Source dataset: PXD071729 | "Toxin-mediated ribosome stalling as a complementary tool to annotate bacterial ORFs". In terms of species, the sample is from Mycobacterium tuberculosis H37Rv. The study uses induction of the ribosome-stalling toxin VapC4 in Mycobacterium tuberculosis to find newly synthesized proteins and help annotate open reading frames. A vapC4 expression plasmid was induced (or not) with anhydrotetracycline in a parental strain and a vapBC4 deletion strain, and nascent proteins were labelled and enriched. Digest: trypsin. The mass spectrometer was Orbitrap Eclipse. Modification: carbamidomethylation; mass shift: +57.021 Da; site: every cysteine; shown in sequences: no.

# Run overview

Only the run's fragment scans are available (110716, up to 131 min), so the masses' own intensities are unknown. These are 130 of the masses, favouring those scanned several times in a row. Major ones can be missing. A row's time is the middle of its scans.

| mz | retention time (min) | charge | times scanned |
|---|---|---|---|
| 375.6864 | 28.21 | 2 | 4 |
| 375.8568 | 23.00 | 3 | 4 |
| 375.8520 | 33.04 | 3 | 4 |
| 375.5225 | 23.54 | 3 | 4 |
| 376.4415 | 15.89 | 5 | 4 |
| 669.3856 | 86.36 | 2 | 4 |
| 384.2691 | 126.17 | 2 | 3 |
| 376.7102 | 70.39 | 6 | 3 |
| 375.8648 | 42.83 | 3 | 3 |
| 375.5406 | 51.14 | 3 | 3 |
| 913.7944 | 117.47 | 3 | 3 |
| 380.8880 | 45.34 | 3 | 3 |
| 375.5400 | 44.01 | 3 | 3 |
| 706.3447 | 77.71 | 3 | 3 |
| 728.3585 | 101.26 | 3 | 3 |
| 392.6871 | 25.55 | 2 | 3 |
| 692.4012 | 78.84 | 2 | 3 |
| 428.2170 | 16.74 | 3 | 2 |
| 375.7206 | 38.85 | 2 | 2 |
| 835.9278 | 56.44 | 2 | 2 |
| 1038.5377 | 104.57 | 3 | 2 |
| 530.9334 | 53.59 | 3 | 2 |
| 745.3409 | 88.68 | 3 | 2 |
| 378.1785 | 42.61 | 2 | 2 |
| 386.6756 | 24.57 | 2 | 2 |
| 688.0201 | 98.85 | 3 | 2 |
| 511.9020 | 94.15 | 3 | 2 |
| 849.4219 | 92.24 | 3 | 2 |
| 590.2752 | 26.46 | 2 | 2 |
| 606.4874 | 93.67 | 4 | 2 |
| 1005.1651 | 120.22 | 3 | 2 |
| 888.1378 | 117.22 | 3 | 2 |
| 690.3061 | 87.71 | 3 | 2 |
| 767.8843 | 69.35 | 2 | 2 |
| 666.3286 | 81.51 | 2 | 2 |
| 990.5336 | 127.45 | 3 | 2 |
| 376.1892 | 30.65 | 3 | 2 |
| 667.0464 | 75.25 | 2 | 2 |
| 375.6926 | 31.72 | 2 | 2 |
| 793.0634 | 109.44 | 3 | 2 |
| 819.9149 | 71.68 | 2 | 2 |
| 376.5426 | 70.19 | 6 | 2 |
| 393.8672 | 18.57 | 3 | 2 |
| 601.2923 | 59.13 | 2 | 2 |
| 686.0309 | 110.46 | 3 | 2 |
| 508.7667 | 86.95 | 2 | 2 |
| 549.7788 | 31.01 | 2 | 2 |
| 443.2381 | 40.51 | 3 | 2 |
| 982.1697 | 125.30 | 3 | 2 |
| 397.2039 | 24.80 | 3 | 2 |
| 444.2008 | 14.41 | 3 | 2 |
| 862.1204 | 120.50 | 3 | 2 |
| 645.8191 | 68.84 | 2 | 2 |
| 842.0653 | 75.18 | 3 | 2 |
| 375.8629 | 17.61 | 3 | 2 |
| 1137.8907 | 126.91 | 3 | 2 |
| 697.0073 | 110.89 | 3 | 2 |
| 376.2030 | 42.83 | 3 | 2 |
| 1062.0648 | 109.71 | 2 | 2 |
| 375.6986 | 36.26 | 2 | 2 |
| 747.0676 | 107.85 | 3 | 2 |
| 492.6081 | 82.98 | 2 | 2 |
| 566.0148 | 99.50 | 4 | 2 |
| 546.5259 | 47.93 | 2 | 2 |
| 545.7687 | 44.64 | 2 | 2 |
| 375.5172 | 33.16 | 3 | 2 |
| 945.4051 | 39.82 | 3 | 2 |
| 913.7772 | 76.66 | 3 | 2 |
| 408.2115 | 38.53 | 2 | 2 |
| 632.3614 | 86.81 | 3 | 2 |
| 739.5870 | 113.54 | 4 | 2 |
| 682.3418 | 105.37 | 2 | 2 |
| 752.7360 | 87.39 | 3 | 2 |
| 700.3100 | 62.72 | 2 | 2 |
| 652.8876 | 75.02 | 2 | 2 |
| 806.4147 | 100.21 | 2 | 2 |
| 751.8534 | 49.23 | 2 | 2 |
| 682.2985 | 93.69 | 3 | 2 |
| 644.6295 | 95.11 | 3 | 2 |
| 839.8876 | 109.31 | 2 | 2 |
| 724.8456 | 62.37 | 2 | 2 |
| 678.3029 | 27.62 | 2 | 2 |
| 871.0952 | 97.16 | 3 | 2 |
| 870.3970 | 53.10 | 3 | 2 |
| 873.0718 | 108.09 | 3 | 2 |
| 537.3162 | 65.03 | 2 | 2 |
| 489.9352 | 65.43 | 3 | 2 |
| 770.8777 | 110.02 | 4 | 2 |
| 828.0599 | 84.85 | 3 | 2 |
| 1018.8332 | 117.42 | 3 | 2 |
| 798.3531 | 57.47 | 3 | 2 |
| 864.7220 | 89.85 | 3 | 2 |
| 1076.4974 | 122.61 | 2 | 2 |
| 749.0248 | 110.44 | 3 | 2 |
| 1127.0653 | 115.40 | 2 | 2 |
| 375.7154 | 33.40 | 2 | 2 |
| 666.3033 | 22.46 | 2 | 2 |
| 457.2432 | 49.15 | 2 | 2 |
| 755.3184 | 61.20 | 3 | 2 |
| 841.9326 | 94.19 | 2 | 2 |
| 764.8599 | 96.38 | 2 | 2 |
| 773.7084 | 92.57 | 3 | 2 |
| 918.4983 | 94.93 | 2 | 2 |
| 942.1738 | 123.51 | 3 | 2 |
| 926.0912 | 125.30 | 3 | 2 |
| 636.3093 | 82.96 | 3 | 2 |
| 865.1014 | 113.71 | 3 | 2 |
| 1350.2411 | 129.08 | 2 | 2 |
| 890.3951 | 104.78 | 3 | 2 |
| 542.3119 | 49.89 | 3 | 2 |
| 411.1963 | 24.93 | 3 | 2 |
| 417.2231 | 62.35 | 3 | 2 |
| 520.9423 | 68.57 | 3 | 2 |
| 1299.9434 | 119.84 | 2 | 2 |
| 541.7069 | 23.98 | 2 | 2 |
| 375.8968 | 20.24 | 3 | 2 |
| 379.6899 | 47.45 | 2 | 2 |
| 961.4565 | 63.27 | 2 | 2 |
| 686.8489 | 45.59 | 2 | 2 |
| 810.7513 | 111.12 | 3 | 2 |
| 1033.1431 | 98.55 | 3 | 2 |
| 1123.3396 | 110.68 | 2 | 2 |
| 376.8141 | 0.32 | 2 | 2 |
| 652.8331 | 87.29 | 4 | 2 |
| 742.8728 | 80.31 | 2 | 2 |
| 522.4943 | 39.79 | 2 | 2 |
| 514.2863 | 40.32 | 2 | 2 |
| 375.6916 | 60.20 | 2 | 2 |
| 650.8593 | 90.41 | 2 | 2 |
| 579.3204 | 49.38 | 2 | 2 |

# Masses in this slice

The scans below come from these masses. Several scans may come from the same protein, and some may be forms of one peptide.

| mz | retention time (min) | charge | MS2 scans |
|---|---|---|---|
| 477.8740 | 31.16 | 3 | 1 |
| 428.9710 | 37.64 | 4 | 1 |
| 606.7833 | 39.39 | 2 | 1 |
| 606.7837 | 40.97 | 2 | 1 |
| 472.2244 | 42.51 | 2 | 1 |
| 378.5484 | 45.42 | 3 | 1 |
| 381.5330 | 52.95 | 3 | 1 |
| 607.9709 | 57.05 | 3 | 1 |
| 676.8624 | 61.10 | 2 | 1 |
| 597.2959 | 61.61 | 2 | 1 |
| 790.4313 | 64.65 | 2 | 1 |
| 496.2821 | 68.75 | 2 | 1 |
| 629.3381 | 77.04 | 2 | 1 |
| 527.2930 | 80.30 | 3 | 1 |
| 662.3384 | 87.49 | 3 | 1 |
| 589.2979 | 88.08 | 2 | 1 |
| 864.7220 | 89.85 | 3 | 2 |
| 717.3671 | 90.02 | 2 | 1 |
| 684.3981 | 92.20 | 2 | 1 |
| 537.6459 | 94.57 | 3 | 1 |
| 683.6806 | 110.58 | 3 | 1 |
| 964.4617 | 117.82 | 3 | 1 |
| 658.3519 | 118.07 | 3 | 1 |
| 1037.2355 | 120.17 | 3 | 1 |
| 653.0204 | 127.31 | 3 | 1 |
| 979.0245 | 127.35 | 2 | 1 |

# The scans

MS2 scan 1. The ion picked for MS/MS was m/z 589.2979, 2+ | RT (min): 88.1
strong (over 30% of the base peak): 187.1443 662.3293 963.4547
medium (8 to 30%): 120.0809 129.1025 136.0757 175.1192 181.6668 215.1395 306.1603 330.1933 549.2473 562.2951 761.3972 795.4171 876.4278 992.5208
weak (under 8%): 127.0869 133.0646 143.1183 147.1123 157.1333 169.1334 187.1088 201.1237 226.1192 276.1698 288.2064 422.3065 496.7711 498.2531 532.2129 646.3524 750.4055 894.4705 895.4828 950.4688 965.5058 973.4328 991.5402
First choice: TLSDVLNEMR - secure, 99%
Protein: Antitoxin VapB47 (vapB47, P9WF23)
Interpreted peaks: y1 (175.1192) | y2 (306.1603) | y4 (549.2473) | y5 (662.3293) | y6 (761.3972) | y7 (876.4278) | y8 (963.4547) | b2 (215.1395) | y4-NH3 (532.2129) | b5-H2O (498.2531) | a2 (187.1443) | internal LS (201.1237)

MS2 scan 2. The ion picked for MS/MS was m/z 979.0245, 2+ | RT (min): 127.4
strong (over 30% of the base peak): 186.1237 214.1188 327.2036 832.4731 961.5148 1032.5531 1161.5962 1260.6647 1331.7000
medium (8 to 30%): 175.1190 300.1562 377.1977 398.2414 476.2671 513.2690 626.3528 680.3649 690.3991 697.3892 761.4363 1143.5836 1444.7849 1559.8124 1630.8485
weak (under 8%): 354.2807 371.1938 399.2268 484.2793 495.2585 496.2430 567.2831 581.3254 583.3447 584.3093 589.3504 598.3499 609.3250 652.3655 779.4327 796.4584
First choice: NVLADLAVEAEAATIVAMR - secure, 99%
Protein: Probable acyl-CoA dehydrogenase FadE8 (fadE8, I6X9J0)
Interpreted peaks: y1 (175.1190) | y3 (377.1977) | y4 (476.2671) | y5 (589.3504) | y6 (690.3991) | y7 (761.4363) | y8 (832.4731) | y9 (961.5148) | y10 (1032.5531) | y11 (1161.5962) | y12 (1260.6647) | y13 (1331.7000) | y14 (1444.7849) | y15 (1559.8124) | y16 (1630.8485) | b2 (214.1188) | b3 (327.2036) | b4 (398.2414) | b5 (513.2690) | b6 (626.3528) | b7 (697.3892) | b8 (796.4584) | y11-H2O (1143.5836) | b5-H2O (495.2585) | b5-NH3 (496.2430) | b6-NH3 (609.3250) | b7-NH3 (680.3649) | b8-NH3 (779.4327) | a2 (186.1237) | internal LAD (300.1562) | internal ADLA (371.1938) | internal VLAD (399.2268)

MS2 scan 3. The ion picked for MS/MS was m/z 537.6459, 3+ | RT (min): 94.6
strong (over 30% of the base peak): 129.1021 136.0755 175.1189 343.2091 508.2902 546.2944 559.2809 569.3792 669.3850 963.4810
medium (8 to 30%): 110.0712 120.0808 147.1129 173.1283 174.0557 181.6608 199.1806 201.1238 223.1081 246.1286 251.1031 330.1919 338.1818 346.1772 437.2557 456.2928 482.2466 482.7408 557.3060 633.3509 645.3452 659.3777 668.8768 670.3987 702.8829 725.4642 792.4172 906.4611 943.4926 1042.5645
First choice: SREALIESGVLIPAR - secure, 99%
Protein: Antitoxin VapB47 (vapB47, P9WF23)
Interpreted peaks: y1 (175.1189) | y3 (343.2091) | y4 (456.2928) | y5 (569.3792) | y7 (725.4642) | b5 (557.3060) | b6 (670.3987) | b9 (943.4926) | b10 (1042.5645)

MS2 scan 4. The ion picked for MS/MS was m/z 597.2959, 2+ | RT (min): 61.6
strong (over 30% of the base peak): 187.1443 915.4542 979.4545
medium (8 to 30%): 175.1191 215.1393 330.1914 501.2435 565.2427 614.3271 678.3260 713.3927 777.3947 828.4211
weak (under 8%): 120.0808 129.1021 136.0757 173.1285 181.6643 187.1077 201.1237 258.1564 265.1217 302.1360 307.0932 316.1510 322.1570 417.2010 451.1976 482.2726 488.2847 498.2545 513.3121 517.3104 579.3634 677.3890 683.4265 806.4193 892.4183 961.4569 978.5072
Relative to scan 1, this peptide measures about 16.00 Da heavier. The peaks in common include scan 1's b2 and y1. Moved by the same mass: scan 1's y2 to 322.1570, y4 to 565.2427, y5 to 678.3260, y6 to 777.3947, y7 to 892.4183.
First choice: TLSDVLNEM[+15.9949]R - secure, 99%
Protein: Antitoxin VapB47 (vapB47, P9WF23)
Interpreted peaks: y1 (175.1191) | y2 (322.1570) | y3 (451.1976) | y4 (565.2427) | y5 (678.3260) | y6 (777.3947) | y7 (892.4183) | y8 (979.4545) | b2 (215.1393) | b4 (417.2010) | y2-CH4SO (258.1564) | y4-CH4SO (501.2435) | y5-CH4SO (614.3271) | y6-CH4SO (713.3927) | y7-CH4SO (828.4211) | y8-CH4SO (915.4542) | b5-H2O (498.2545) | a2 (187.1443) | internal LS-CO (173.1285) | internal LS (201.1237) | internal SDV (302.1360) | internal LSD (316.1510)

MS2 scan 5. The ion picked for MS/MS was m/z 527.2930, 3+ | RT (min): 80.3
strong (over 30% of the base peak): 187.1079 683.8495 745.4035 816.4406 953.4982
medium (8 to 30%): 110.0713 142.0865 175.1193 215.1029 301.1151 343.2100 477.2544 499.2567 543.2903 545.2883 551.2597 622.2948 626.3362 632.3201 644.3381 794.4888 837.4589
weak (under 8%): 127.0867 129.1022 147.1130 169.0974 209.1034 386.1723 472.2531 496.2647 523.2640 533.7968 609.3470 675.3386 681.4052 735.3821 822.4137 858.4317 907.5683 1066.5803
First choice: RPQNLLDVTAEPAR - probable, 90%
Protein: Antitoxin VapB47 (vapB47, P9WF23)
Interpreted peaks: y1 (175.1193) | y3 (343.2100) | y4 (472.2531) | y5 (543.2903) | y6 (644.3381) | y8 (858.4317) | b4 (496.2647) | b5 (609.3470) | b7 (837.4589) | y9-H2O^2+ (477.2544) | y10-H2O^2+ (533.7968)
Apparently also in the isolation window: DVDGQLHALSPICR, 3+, precursor 527.60. Ions: b2 (215.1029) | y4 (545.2883) | y5 (632.3201) | y6 (745.4035) | y7 (816.4406) | y8 (953.4982) | y9 (1066.5803)

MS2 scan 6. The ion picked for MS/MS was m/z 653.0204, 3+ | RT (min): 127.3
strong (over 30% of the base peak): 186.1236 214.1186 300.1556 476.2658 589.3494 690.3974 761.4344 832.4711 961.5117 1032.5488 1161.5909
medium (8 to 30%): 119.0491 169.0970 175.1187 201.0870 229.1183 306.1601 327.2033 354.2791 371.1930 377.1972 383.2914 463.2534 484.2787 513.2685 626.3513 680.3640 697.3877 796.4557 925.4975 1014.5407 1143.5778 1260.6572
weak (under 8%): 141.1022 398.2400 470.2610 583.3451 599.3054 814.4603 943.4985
The same neutral mass as scan 2, at another charge and at about the same time. The peaks in common include scan 2's y5, y6, y7, y8, y9, y10, y11 and y12.
First choice: NVLADLAVEAEAATIVAMR - secure, 99%
Protein: Probable acyl-CoA dehydrogenase FadE8 (fadE8, I6X9J0)
Interpreted peaks: y1 (175.1187) | y2 (306.1601) | y3 (377.1972) | y4 (476.2658) | y5 (589.3494) | y6 (690.3974) | y7 (761.4344) | y8 (832.4711) | y9 (961.5117) | y10 (1032.5488) | y11 (1161.5909) | y12 (1260.6572) | b2 (214.1186) | b3 (327.2033) | b4 (398.2400) | b5 (513.2685) | b6 (626.3513) | b7 (697.3877) | b8 (796.4557) | b9 (925.4975) | y8-H2O (814.4603) | y9-H2O (943.4985) | y10-H2O (1014.5407) | y11-H2O (1143.5778) | b7-NH3 (680.3640) | a2 (186.1236) | internal EA (201.0870) | internal DL (229.1183) | internal LAD (300.1556) | internal ADLA (371.1930)

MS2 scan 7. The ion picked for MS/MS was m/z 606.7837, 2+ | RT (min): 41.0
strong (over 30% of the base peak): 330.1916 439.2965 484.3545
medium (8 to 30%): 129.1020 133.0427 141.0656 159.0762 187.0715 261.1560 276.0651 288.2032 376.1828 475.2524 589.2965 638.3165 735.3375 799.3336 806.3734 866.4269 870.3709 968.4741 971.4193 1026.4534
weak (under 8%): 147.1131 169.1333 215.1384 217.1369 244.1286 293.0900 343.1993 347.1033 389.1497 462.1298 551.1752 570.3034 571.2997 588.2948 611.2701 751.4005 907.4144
First choice: AGITAGMSM[+15.9949]TEK - probable, 85%
Protein: Probable acyl-CoA dehydrogenase FadE8 (fadE8, I6X9J0)
Interpreted peaks: y1 (147.1131) | y5 (611.2701) | y7 (799.3336) | y8 (870.3709) | y9 (971.4193) | b4 (343.1993) | y1-H2O (129.1020) | y7-CH4SO (735.3375) | y8-CH4SO (806.3734) | y9-CH4SO (907.4144)
Apparently also in the isolation window: GECDIYVDNK, 2+, precursor 606.76. Ions: b2 (187.0715) | y2 (261.1560) | b3 (347.1033) | y3 (376.1828) | b4 (462.1298) | y4 (475.2524) | y5 (638.3165) | y6 (751.4005) | y7 (866.4269) | y8 (1026.4534)

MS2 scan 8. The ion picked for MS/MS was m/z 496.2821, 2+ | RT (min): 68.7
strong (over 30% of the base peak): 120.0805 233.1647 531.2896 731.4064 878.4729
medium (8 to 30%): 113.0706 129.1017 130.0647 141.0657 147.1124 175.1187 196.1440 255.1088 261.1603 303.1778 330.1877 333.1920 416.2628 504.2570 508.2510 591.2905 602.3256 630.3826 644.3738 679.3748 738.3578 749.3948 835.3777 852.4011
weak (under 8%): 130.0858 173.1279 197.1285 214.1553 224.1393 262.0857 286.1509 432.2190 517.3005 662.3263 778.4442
First choice: GGVVYLEVR - probable, 90%
Protein: N-alpha-acetyltransferase RimI (rimI, I6YG32)
Interpreted peaks: y1 (175.1187) | y5 (679.3748) | y6 (778.4442)

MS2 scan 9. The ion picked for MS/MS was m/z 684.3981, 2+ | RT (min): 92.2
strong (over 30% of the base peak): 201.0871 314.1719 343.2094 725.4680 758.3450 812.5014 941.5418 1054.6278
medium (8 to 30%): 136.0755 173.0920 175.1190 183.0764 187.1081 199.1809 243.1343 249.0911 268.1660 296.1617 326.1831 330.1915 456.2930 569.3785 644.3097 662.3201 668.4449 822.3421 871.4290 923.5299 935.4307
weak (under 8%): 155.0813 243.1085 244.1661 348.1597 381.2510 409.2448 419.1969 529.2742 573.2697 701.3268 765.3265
Compared with scan 3, the neutral mass is about 243.13 Da lighter. The peaks in common include scan 3's y1, y3, y4, y5 and y7. Shifted by that mass: that scan's b5 to 314.1719 (b3 here).
First choice: EALIESGVLIPAR - secure, 99%
Protein: Antitoxin VapB47 (vapB47, P9WF23)
Interpreted peaks: y1 (175.1190) | y3 (343.2094) | y4 (456.2930) | y5 (569.3785) | y6 (668.4449) | y7 (725.4680) | y8 (812.5014) | y9 (941.5418) | y10 (1054.6278) | b2 (201.0871) | b3 (314.1719) | y3-NH3 (326.1831) | y9-H2O (923.5299) | b2-H2O (183.0764) | b3-H2O (296.1617) | b4-H2O (409.2448) | a2 (173.0920) | internal IE (243.1343)
Apparently also in the isolation window: TM[+15.9949]VATAAVQNLLGGDEAM[+15.9949]AR, 3+, precursor 684.33. Ions: b2 (249.0911) | b3 (348.1597) | b4 (419.1969) | b7 (662.3201) | y8 (822.3421) | y9 (935.4307)

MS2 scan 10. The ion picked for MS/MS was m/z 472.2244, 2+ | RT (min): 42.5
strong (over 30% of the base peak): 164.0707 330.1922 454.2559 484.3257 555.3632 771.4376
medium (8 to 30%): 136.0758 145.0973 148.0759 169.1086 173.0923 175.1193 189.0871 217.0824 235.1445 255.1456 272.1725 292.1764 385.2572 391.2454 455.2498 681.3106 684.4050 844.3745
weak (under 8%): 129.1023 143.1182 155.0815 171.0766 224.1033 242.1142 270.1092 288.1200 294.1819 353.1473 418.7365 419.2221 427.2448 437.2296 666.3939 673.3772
First choice: VYEEEFK - probable, 90%
Protein: Isocitrate dehydrogenase [NADP] 1 (icd-1, P9WKL1)
Interpreted peaks: y2 (294.1819) | y5 (681.3106) | y6 (844.3745) | y1-H2O (129.1023) | a2 (235.1445) | imm(Y) (136.0758)
Apparently also in the isolation window: ATSEAVLPR, 2+, precursor 472.26. Ions: b2 (173.0923) | y1 (175.1193) | y2 (272.1725) | y3 (385.2572) | y4 (484.3257) | y5 (555.3632) | y6 (684.4050) | y7 (771.4376)

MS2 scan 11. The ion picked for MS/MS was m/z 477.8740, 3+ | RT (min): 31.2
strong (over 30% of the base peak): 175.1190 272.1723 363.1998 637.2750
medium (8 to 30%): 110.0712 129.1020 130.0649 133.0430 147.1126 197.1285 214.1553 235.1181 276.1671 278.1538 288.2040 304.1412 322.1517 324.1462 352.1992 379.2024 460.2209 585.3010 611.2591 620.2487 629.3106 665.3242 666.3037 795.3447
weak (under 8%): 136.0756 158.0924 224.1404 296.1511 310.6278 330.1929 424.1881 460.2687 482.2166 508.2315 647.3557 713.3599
First choice: SPHWTGECNSTR - secure, 99%
Protein: Conserved protein (Rv2257c, O53531)
Interpreted peaks: y1 (175.1190) | y2 (276.1671) | y3 (363.1998) | y5 (637.2750) | b3 (322.1517) | b4 (508.2315) | b6 (666.3037) | b7 (795.3447) | y1-NH3 (158.0924) | y4-NH3 (460.2209) | y5-NH3 (620.2487) | y5-NH3^2+ (310.6278) | b3-H2O (304.1412) | internal PH (235.1181) | internal HW-CO (296.1511) | internal HW (324.1462) | internal HWTG (482.2166) | imm(H) (110.0712) | imm(C(cam)) (133.0430)

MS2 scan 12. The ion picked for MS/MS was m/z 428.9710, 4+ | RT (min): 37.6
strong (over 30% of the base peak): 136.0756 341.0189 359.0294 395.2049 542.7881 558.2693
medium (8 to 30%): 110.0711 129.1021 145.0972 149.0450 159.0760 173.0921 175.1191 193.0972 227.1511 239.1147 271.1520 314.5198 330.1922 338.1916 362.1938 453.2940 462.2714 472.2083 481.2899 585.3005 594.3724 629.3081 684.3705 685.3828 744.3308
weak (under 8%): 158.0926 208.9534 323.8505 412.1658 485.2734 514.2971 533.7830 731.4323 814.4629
First choice: NRPILHTHDAYGYR - secure, 99%
Protein: Probable acyl-CoA dehydrogenase FadE8 (fadE8, I6X9J0)
Interpreted peaks: y1 (175.1191) | y3 (395.2049) | y4 (558.2693) | y5 (629.3081) | y6 (744.3308) | b2 (271.1520) | b4 (481.2899) | b5 (594.3724) | b6 (731.4323) | b8^2+ (485.2734) | b8^3+ (323.8505) | b9^2+ (542.7881) | b9^3+ (362.1938) | y1-NH3 (158.0926) | b7-H2O (814.4629) | b9-H2O^2+ (533.7830) | a4 (453.2940) | internal HT (239.1147) | imm(H) (110.0711) | imm(Y) (136.0756)

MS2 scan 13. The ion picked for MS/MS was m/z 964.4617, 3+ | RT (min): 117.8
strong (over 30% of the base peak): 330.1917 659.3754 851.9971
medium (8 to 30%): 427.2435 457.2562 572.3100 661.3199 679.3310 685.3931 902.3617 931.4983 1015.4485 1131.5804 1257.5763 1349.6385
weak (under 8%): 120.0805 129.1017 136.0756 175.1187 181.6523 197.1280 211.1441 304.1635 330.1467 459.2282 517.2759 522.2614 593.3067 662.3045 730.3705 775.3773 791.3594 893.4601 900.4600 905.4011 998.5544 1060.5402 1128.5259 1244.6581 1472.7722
First choice: [+42.0106]-TEHTDFELLELATPYALNAVSDDER - probable, 90%
Protein: Anti-sigma-K factor RskA (rskA, P9WGX5)
Interpreted peaks: y1 (175.1187) | y2 (304.1635) | y7 (791.3594) | y8 (905.4011) | y12 (1349.6385) | b7 (902.3617) | b8 (1015.4485) | b9 (1128.5259) | b10 (1257.5763) | imm(F) (120.0805) | imm(Y) (136.0756)

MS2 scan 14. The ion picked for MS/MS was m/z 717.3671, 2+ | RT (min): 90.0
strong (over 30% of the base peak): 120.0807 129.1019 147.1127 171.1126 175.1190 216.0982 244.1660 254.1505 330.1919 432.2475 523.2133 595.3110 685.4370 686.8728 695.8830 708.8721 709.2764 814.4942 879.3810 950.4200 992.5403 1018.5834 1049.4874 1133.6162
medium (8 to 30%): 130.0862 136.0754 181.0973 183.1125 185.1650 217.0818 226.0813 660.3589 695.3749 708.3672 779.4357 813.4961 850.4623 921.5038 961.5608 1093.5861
First choice: LSAIVAGIADGCMR - probable, 90%
Protein: Phosphoribosylformylglycinamidine cyclo-ligase (purM, I6Y4V6)
Interpreted peaks: y1 (175.1190) | y4 (523.2133) | y6 (709.2764) | y8 (879.3810) | y9 (950.4200) | y10 (1049.4874) | b2-H2O (183.1125) | b3-H2O (254.1505) | a3 (244.1660) | prec-H2O^2+ (708.3672) | prec-H2O^2+ 13C (708.8721)

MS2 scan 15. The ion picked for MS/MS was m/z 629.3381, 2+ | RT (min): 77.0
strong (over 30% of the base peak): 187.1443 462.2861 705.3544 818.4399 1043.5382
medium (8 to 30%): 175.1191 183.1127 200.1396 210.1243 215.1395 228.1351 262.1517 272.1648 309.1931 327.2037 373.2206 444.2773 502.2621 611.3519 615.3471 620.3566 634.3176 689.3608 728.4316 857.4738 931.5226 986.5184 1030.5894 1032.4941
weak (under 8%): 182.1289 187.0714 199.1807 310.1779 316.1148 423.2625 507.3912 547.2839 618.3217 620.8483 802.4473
First choice: TLGEELLEPTR - secure, 99%
Protein: Phosphoribosylformylglycinamidine cyclo-ligase (purM, I6Y4V6)
Interpreted peaks: y1 (175.1191) | y3 (373.2206) | y4 (502.2621) | y5 (615.3471) | y6 (728.4316) | y7 (857.4738) | y8 (986.5184) | y9 (1043.5382) | b2 (215.1395) | a2 (187.1443) | internal GE (187.0714) | internal GEE (316.1148)
Apparently also in the isolation window: QVVILASGLDSR, 2+, precursor 629.36. Ions: b2 (228.1351) | y2 (262.1517) | b3 (327.2037) | y5 (547.2839) | y6 (634.3176) | y7 (705.3544) | y8 (818.4399) | y9 (931.5226) | y10 (1030.5894)

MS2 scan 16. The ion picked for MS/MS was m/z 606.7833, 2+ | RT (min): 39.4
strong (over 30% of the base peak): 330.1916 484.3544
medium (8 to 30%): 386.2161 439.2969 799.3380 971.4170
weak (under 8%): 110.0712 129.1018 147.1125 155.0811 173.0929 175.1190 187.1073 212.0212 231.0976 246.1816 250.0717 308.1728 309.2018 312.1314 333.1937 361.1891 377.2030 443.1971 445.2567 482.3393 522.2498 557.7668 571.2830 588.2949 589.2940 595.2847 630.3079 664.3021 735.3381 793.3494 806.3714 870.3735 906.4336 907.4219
Same precursor as scan 7, but 2 min earlier. A modification may sit on another residue here, which would move the fragments between the two sites. Shared peaks include that scan's y1, y7, y8 and y9.
First choice: AGITAGM[+15.9949]SMTEK - favoured, 75%; else AGITAGMSM[+15.9949]TEK - outside chance, 15%
Localization is not certain.
Protein: Probable acyl-CoA dehydrogenase FadE8 (fadE8, I6X9J0)
Interpreted peaks under the best match: y1 (147.1125) | y3 (377.2030) | y5 (595.2847) | y7 (799.3380) | y8 (870.3735) | y9 (971.4170) | y1-H2O (129.1018) | y7-CH4SO (735.3381) | y8-CH4SO (806.3714) | y9-CH4SO (907.4219)
Apparently also in the isolation window: VAHIEYDPNR, 2+, precursor 607.30. Ions: y1 (175.1190) | b3 (308.1728) | y3 (386.2161) | y5 (664.3021) | y6 (793.3494) | y7 (906.4336)

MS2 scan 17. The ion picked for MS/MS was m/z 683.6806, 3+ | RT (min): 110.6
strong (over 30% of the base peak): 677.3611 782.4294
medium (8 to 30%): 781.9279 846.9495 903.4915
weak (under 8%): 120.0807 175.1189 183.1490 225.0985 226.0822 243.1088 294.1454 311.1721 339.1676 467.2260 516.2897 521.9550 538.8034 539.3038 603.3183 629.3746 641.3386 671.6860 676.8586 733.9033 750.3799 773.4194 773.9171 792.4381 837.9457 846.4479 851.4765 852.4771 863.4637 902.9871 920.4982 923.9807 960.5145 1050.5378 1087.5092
First choice: AMATRPACVEVLFDELAR - probable, 90%
Protein: Probable acyl-CoA dehydrogenase FadE8 (fadE8, I6X9J0)
Interpreted peaks: y1 (175.1189) | y5 (603.3183) | y6 (750.3799) | y7 (863.4637) | y14^2+ (837.9457) | y16^2+ (923.9807) | b10 (1087.5092) | y7-NH3 (846.4479) | b12-H2O^2+ (641.3386) | imm(F) (120.0807)

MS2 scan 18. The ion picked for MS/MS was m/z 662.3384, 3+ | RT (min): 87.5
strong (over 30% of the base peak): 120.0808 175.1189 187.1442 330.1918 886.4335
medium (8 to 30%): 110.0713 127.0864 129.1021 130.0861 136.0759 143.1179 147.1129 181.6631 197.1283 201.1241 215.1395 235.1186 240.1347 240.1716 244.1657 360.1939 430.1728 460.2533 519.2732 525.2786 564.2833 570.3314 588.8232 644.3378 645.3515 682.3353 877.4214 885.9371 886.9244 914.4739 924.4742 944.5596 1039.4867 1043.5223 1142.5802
First choice: TLEENQKVEFEIGHSPK - probable, 90%
Protein: Probable cold shock protein A (cspA, P9WP75)
Interpreted peaks: y1 (147.1129) | y2 (244.1657) | y5 (525.2786) | y8 (914.4739) | y9 (1043.5223) | y10 (1142.5802) | y15^2+ (885.9371) | b2 (215.1395) | y1-H2O (129.1021) | y1-NH3 (130.0861) | y15-NH3^2+ (877.4214) | b2-H2O (197.1283) | b8-H2O (924.4742) | a2 (187.1442) | imm(H) (110.0713) | imm(F) (120.0808) | y15^2+ 13C (886.4335)

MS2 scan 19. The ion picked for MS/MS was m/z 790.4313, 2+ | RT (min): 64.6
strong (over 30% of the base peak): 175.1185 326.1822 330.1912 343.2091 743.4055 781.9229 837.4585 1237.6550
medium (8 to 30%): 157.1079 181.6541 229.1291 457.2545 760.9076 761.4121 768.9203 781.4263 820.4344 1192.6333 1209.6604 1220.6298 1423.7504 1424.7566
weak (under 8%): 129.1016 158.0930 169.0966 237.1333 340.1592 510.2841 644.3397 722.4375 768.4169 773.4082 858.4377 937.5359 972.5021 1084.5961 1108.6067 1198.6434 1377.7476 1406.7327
The same neutral mass as scan 5, at another charge, but 16 min earlier. The peaks in common include scan 5's b7, y1, y3, y6 and y8.
First choice: RPQNLLDVTAEPAR - secure, 99%
Protein: Antitoxin VapB47 (vapB47, P9WF23)
Interpreted peaks: y1 (175.1185) | y3 (343.2091) | y6 (644.3397) | y7 (743.4055) | y8 (858.4377) | y10 (1084.5961) | y11 (1198.6434) | y13 (1423.7504) | b6 (722.4375) | b7 (837.4585) | b10 (1108.6067) | b11 (1237.6550) | y1-H2O (157.1079) | y1-NH3 (158.0930) | y2-NH3 (229.1291) | y3-NH3 (326.1822) | y13-NH3 (1406.7327) | b2-NH3 (237.1333) | b7-NH3 (820.4344) | b9-H2O^2+ (510.2841) | b11-NH3 (1220.6298) | a11 (1209.6604) | prec-H2O^2+ (781.4263) | prec-NH3^2+ (781.9229) | internal PA (169.0966) | internal PQN (340.1592) | y13 13C (1424.7566)

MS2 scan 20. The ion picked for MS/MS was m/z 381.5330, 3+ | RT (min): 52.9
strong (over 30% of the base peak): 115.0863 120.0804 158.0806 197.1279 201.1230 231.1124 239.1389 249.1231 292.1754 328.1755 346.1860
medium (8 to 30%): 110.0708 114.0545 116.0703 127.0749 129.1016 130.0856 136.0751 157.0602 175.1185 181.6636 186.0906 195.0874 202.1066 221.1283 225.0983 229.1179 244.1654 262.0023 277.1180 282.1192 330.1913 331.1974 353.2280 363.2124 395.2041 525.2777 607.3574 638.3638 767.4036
First choice: VEFEIGHSPK - secure, 99%
Protein: Probable cold shock protein A (cspA, P9WP75)
Interpreted peaks: y2 (244.1654) | y3 (331.1974) | y5 (525.2777) | y6 (638.3638) | y7 (767.4036) | b2 (229.1179) | y1-H2O (129.1016) | y1-NH3 (130.0856) | a2 (201.1230) | internal GHS (282.1192) | internal IGHS (395.2041) | imm(H) (110.0708) | imm(F) (120.0804)

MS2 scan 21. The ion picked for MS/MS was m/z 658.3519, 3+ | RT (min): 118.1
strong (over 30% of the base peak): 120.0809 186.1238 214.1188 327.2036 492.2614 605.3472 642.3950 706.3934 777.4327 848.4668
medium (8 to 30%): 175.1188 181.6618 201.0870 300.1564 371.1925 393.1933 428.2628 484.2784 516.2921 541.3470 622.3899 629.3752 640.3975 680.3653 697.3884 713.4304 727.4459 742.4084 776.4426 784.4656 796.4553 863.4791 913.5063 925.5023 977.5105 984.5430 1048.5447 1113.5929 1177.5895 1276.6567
Relative to scan 6, the neutral mass is about 15.99 Da heavier. Recurring here: that scan's b2, b3, b7, b8, b9 and y1. Shifted by that mass: scan 6's y3 to 393.1933, y4 to 492.2614, y5 to 605.3472, y6 to 706.3934, y7 to 777.4327.
First choice: NVLADLAVEAEAATIVAM[+15.9949]R - secure, 99%
Protein: Probable acyl-CoA dehydrogenase FadE8 (fadE8, I6X9J0)
Interpreted peaks: y1 (175.1188) | y3 (393.1933) | y4 (492.2614) | y5 (605.3472) | y6 (706.3934) | y7 (777.4327) | y8 (848.4668) | y9 (977.5105) | y10 (1048.5447) | y11 (1177.5895) | y12 (1276.6567) | b2 (214.1188) | b3 (327.2036) | b7 (697.3884) | b8 (796.4553) | b9 (925.5023) | y4-CH4SO (428.2628) | y5-CH4SO (541.3470) | y6-CH4SO (642.3950) | y7-CH4SO (713.4304) | y8-CH4SO (784.4656) | y9-CH4SO (913.5063) | y10-CH4SO (984.5430) | y11-CH4SO (1113.5929) | b7-NH3 (680.3653) | a2 (186.1238) | internal EA (201.0870) | internal LAD (300.1564) | internal ADLA (371.1925)

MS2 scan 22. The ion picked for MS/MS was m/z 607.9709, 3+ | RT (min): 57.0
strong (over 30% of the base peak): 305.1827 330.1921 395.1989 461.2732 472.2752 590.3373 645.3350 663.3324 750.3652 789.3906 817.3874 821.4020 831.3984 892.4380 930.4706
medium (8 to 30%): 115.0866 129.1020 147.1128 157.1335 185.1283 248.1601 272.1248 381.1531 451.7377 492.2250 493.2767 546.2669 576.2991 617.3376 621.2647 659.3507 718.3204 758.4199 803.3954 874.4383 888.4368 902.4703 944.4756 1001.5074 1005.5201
First choice: GDYREPVLAASSDGVGTK - secure, 99%
Protein: Phosphoribosylformylglycinamidine cyclo-ligase (purM, I6Y4V6)
Interpreted peaks: y1 (147.1128) | y2 (248.1601) | y3 (305.1827) | y5 (461.2732) | y6 (576.2991) | y7 (663.3324) | y8 (750.3652) | y9 (821.4020) | y10 (892.4380) | y11 (1005.5201) | b4 (492.2250) | b5 (621.2647) | b6 (718.3204) | b7 (817.3874) | b8 (930.4706) | b9 (1001.5074) | y1-H2O (129.1020) | y9-H2O (803.3954) | a7 (789.3906) | a8 (902.4703) | internal LA-CO (157.1335) | internal LA (185.1283) | internal YREP (546.2669)
Apparently also in the isolation window: DGVIGDGADIGAR, 2+, precursor 608.30. Ions: b3 (272.1248) | y7 (659.3507) | y9 (831.3984) | y10 (944.4756)

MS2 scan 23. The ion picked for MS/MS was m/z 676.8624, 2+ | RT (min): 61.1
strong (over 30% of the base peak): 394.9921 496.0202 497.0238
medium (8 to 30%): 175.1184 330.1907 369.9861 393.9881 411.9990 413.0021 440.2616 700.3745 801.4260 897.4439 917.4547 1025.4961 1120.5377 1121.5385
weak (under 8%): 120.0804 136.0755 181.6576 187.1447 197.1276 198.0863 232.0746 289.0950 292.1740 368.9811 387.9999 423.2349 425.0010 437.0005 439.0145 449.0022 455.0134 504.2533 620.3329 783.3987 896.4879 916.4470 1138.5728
First choice: LTLQNYTATTAR - secure, 99%
Protein: Transport permease protein (ybhR, A0A655A870)
Interpreted peaks: y1 (175.1184) | y6 (620.3329) | y7 (783.3987) | y8 (897.4439) | y9 (1025.4961) | y10 (1138.5728) | y9-H2O^2+ (504.2533) | y10-NH3 (1121.5385) | b2-H2O (197.1276) | a2 (187.1447) | imm(Y) (136.0755)
Apparently also in the isolation window: ACGFDTPYPPAR, 2+, precursor 676.31. Ions: b2 (232.0746) | b3 (289.0950) | y4 (440.2616) | y6 (700.3745) | y7 (801.4260) | y8 (916.4470) | y10 (1120.5377)

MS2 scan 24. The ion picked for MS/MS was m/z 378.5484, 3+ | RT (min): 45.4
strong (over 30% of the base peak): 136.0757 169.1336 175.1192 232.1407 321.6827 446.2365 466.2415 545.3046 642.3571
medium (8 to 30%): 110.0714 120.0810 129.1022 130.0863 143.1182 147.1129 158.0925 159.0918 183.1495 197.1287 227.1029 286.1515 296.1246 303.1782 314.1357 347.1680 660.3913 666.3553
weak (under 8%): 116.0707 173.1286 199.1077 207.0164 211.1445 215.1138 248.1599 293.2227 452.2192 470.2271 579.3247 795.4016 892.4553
First choice: LKPESLYQR - secure, 99%
Protein: Phosphatidylinositol mannoside acyltransferase (patA, P9WMB5)
Interpreted peaks: y1 (175.1192) | y2 (303.1782) | y3 (466.2415) | y4 (579.3247) | y5 (666.3553) | y6 (795.4016) | y7 (892.4553) | y1-NH3 (158.0925) | y2-NH3 (286.1515) | internal PES-H2O (296.1246) | internal PES (314.1357) | imm(Y) (136.0757)

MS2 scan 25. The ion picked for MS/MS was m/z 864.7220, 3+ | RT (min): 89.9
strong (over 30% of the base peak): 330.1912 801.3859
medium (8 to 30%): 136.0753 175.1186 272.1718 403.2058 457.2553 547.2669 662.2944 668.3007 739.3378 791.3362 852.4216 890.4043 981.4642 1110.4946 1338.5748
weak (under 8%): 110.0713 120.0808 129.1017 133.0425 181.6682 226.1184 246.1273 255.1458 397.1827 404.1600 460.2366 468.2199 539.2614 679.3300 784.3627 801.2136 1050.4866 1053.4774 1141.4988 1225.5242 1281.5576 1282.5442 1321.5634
First choice: STAHAAEALECLGGNGYVEDSGMPR - secure, 99%
Protein: Probable acyl-CoA dehydrogenase FadE8 (fadE8, I6X9J0)
Interpreted peaks: y1 (175.1186) | y2 (272.1718) | y4 (460.2366) | y5 (547.2669) | y6 (662.2944) | y7 (791.3362) | y8 (890.4043) | y9 (1053.4774) | y10 (1110.4946) | y12 (1281.5576) | y13 (1338.5748) | b4 (397.1827) | b5 (468.2199) | b6 (539.2614) | b7 (668.3007) | b8 (739.3378) | b9 (852.4216) | b10 (981.4642) | b11 (1141.4988) | y2-NH3 (255.1458) | imm(H) (110.0713) | imm(C(cam)) (133.0425) | imm(Y) (136.0753)

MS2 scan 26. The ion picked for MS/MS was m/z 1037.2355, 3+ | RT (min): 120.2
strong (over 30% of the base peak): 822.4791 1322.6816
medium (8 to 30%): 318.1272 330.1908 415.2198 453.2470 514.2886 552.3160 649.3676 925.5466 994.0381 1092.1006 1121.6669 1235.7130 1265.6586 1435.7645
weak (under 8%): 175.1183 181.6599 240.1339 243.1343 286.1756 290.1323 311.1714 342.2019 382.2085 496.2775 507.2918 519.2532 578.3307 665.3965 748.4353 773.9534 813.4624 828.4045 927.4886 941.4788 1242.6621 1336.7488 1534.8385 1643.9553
First choice: TALEVLGGWPVPAAAAAVIGPAGVLATHGDTAR - probable, 90%
Protein: Conserved protein (Rv2257c, O53531)
Interpreted peaks: y1 (175.1183) | y5 (519.2532) | y8 (828.4045) | y9 (941.4788) | y13 (1265.6586) | y14 (1322.6816) | y15 (1435.7645) | y16 (1534.8385) | y22^2+ (994.0381) | y24^2+ (1092.1006) | b3 (286.1756) | b4 (415.2198) | b5 (514.2886) | b9 (927.4886) | b5-H2O (496.2775) | internal PAA (240.1339) | internal PAAA (311.1714) | internal LEV (342.2019) | internal PAAAA (382.2085) | internal PAAAAA (453.2470) | internal PVPAAA (507.2918)
Apparently also in the isolation window: MWLPPLTNPVPLNELIAR, 2+, precursor 1037.58. Ions: b2 (318.1272) | y8 (925.5466) | y10 (1121.6669) | y11 (1235.7130) | y15 (1643.9553)

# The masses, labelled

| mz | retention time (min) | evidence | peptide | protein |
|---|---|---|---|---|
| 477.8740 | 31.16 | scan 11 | SPHWTGECNSTR | Conserved protein (O53531) |
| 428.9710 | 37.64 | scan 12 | NRPILHTHDAYGYR | fadE8 |
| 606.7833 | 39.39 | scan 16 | AGITAGM[+15.9949]SMTEK (site uncertain) | fadE8 |
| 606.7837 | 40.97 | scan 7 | AGITAGMSM[+15.9949]TEK | fadE8 |
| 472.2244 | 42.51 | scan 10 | VYEEEFK | icd-1 |
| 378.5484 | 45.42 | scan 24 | LKPESLYQR | patA |
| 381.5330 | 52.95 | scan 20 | VEFEIGHSPK | cspA |
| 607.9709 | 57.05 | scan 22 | GDYREPVLAASSDGVGTK | purM |
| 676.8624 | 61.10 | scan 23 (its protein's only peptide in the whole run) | LTLQNYTATTAR | ybhR (rests on one peptide) |
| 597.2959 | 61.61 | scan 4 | TLSDVLNEM[+15.9949]R | vapB47 |
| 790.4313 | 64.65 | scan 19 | RPQNLLDVTAEPAR | vapB47 |
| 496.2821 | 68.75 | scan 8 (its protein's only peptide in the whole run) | GGVVYLEVR | rimI (rests on one peptide) |
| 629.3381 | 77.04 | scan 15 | TLGEELLEPTR | purM |
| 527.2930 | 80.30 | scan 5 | RPQNLLDVTAEPAR | vapB47 |
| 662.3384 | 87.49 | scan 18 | TLEENQKVEFEIGHSPK | cspA |
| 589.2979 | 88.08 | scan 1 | TLSDVLNEMR | vapB47 |
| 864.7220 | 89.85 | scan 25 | STAHAAEALECLGGNGYVEDSGMPR | fadE8 |
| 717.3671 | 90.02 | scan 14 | LSAIVAGIADGCMR | purM |
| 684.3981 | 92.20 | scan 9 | EALIESGVLIPAR | vapB47 |
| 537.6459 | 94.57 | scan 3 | SREALIESGVLIPAR | vapB47 |
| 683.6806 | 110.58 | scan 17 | AMATRPACVEVLFDELAR | fadE8 |
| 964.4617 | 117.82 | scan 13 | [+42.0106]-TEHTDFELLELATPYALNAVSDDER | rskA |
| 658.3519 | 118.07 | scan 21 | NVLADLAVEAEAATIVAM[+15.9949]R | fadE8 |
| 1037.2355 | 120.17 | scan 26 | TALEVLGGWPVPAAAAAVIGPAGVLATHGDTAR | Conserved protein (O53531) |
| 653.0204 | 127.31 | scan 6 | NVLADLAVEAEAATIVAMR | fadE8 |
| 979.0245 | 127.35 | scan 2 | NVLADLAVEAEAATIVAMR | fadE8 |

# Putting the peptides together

- Scans 1, 3, 4, 5, 9 and 19: 4 peptides of Antitoxin VapB47 (vapB47, P9WF23). These scans cover residues 54-82 and 87-96 of its 99 residues.
- Scans 2, 6, 7, 12, 16, 17, 21 and 25: 5 peptides of Probable acyl-CoA dehydrogenase FadE8 (fadE8, I6X9J0). These scans cover residues 63-76, 171-182, 334-352, 386-410 and 435-452 of its 542 residues.
- Scans 11 and 26: 2 peptides of Conserved protein (Rv2257c, O53531). These scans cover residues 2-34 and 211-222 of its 272 residues.
- Scans 14, 15 and 22: 3 peptides of Phosphoribosylformylglycinamidine cyclo-ligase (purM, I6Y4V6). These scans cover residues 63-80, 129-142 and 229-239 of its 364 residues.
- Scans 18 and 20: 2 peptides of Probable cold shock protein A (cspA, P9WP75). These scans cover residues 41-57 of its 67 residues.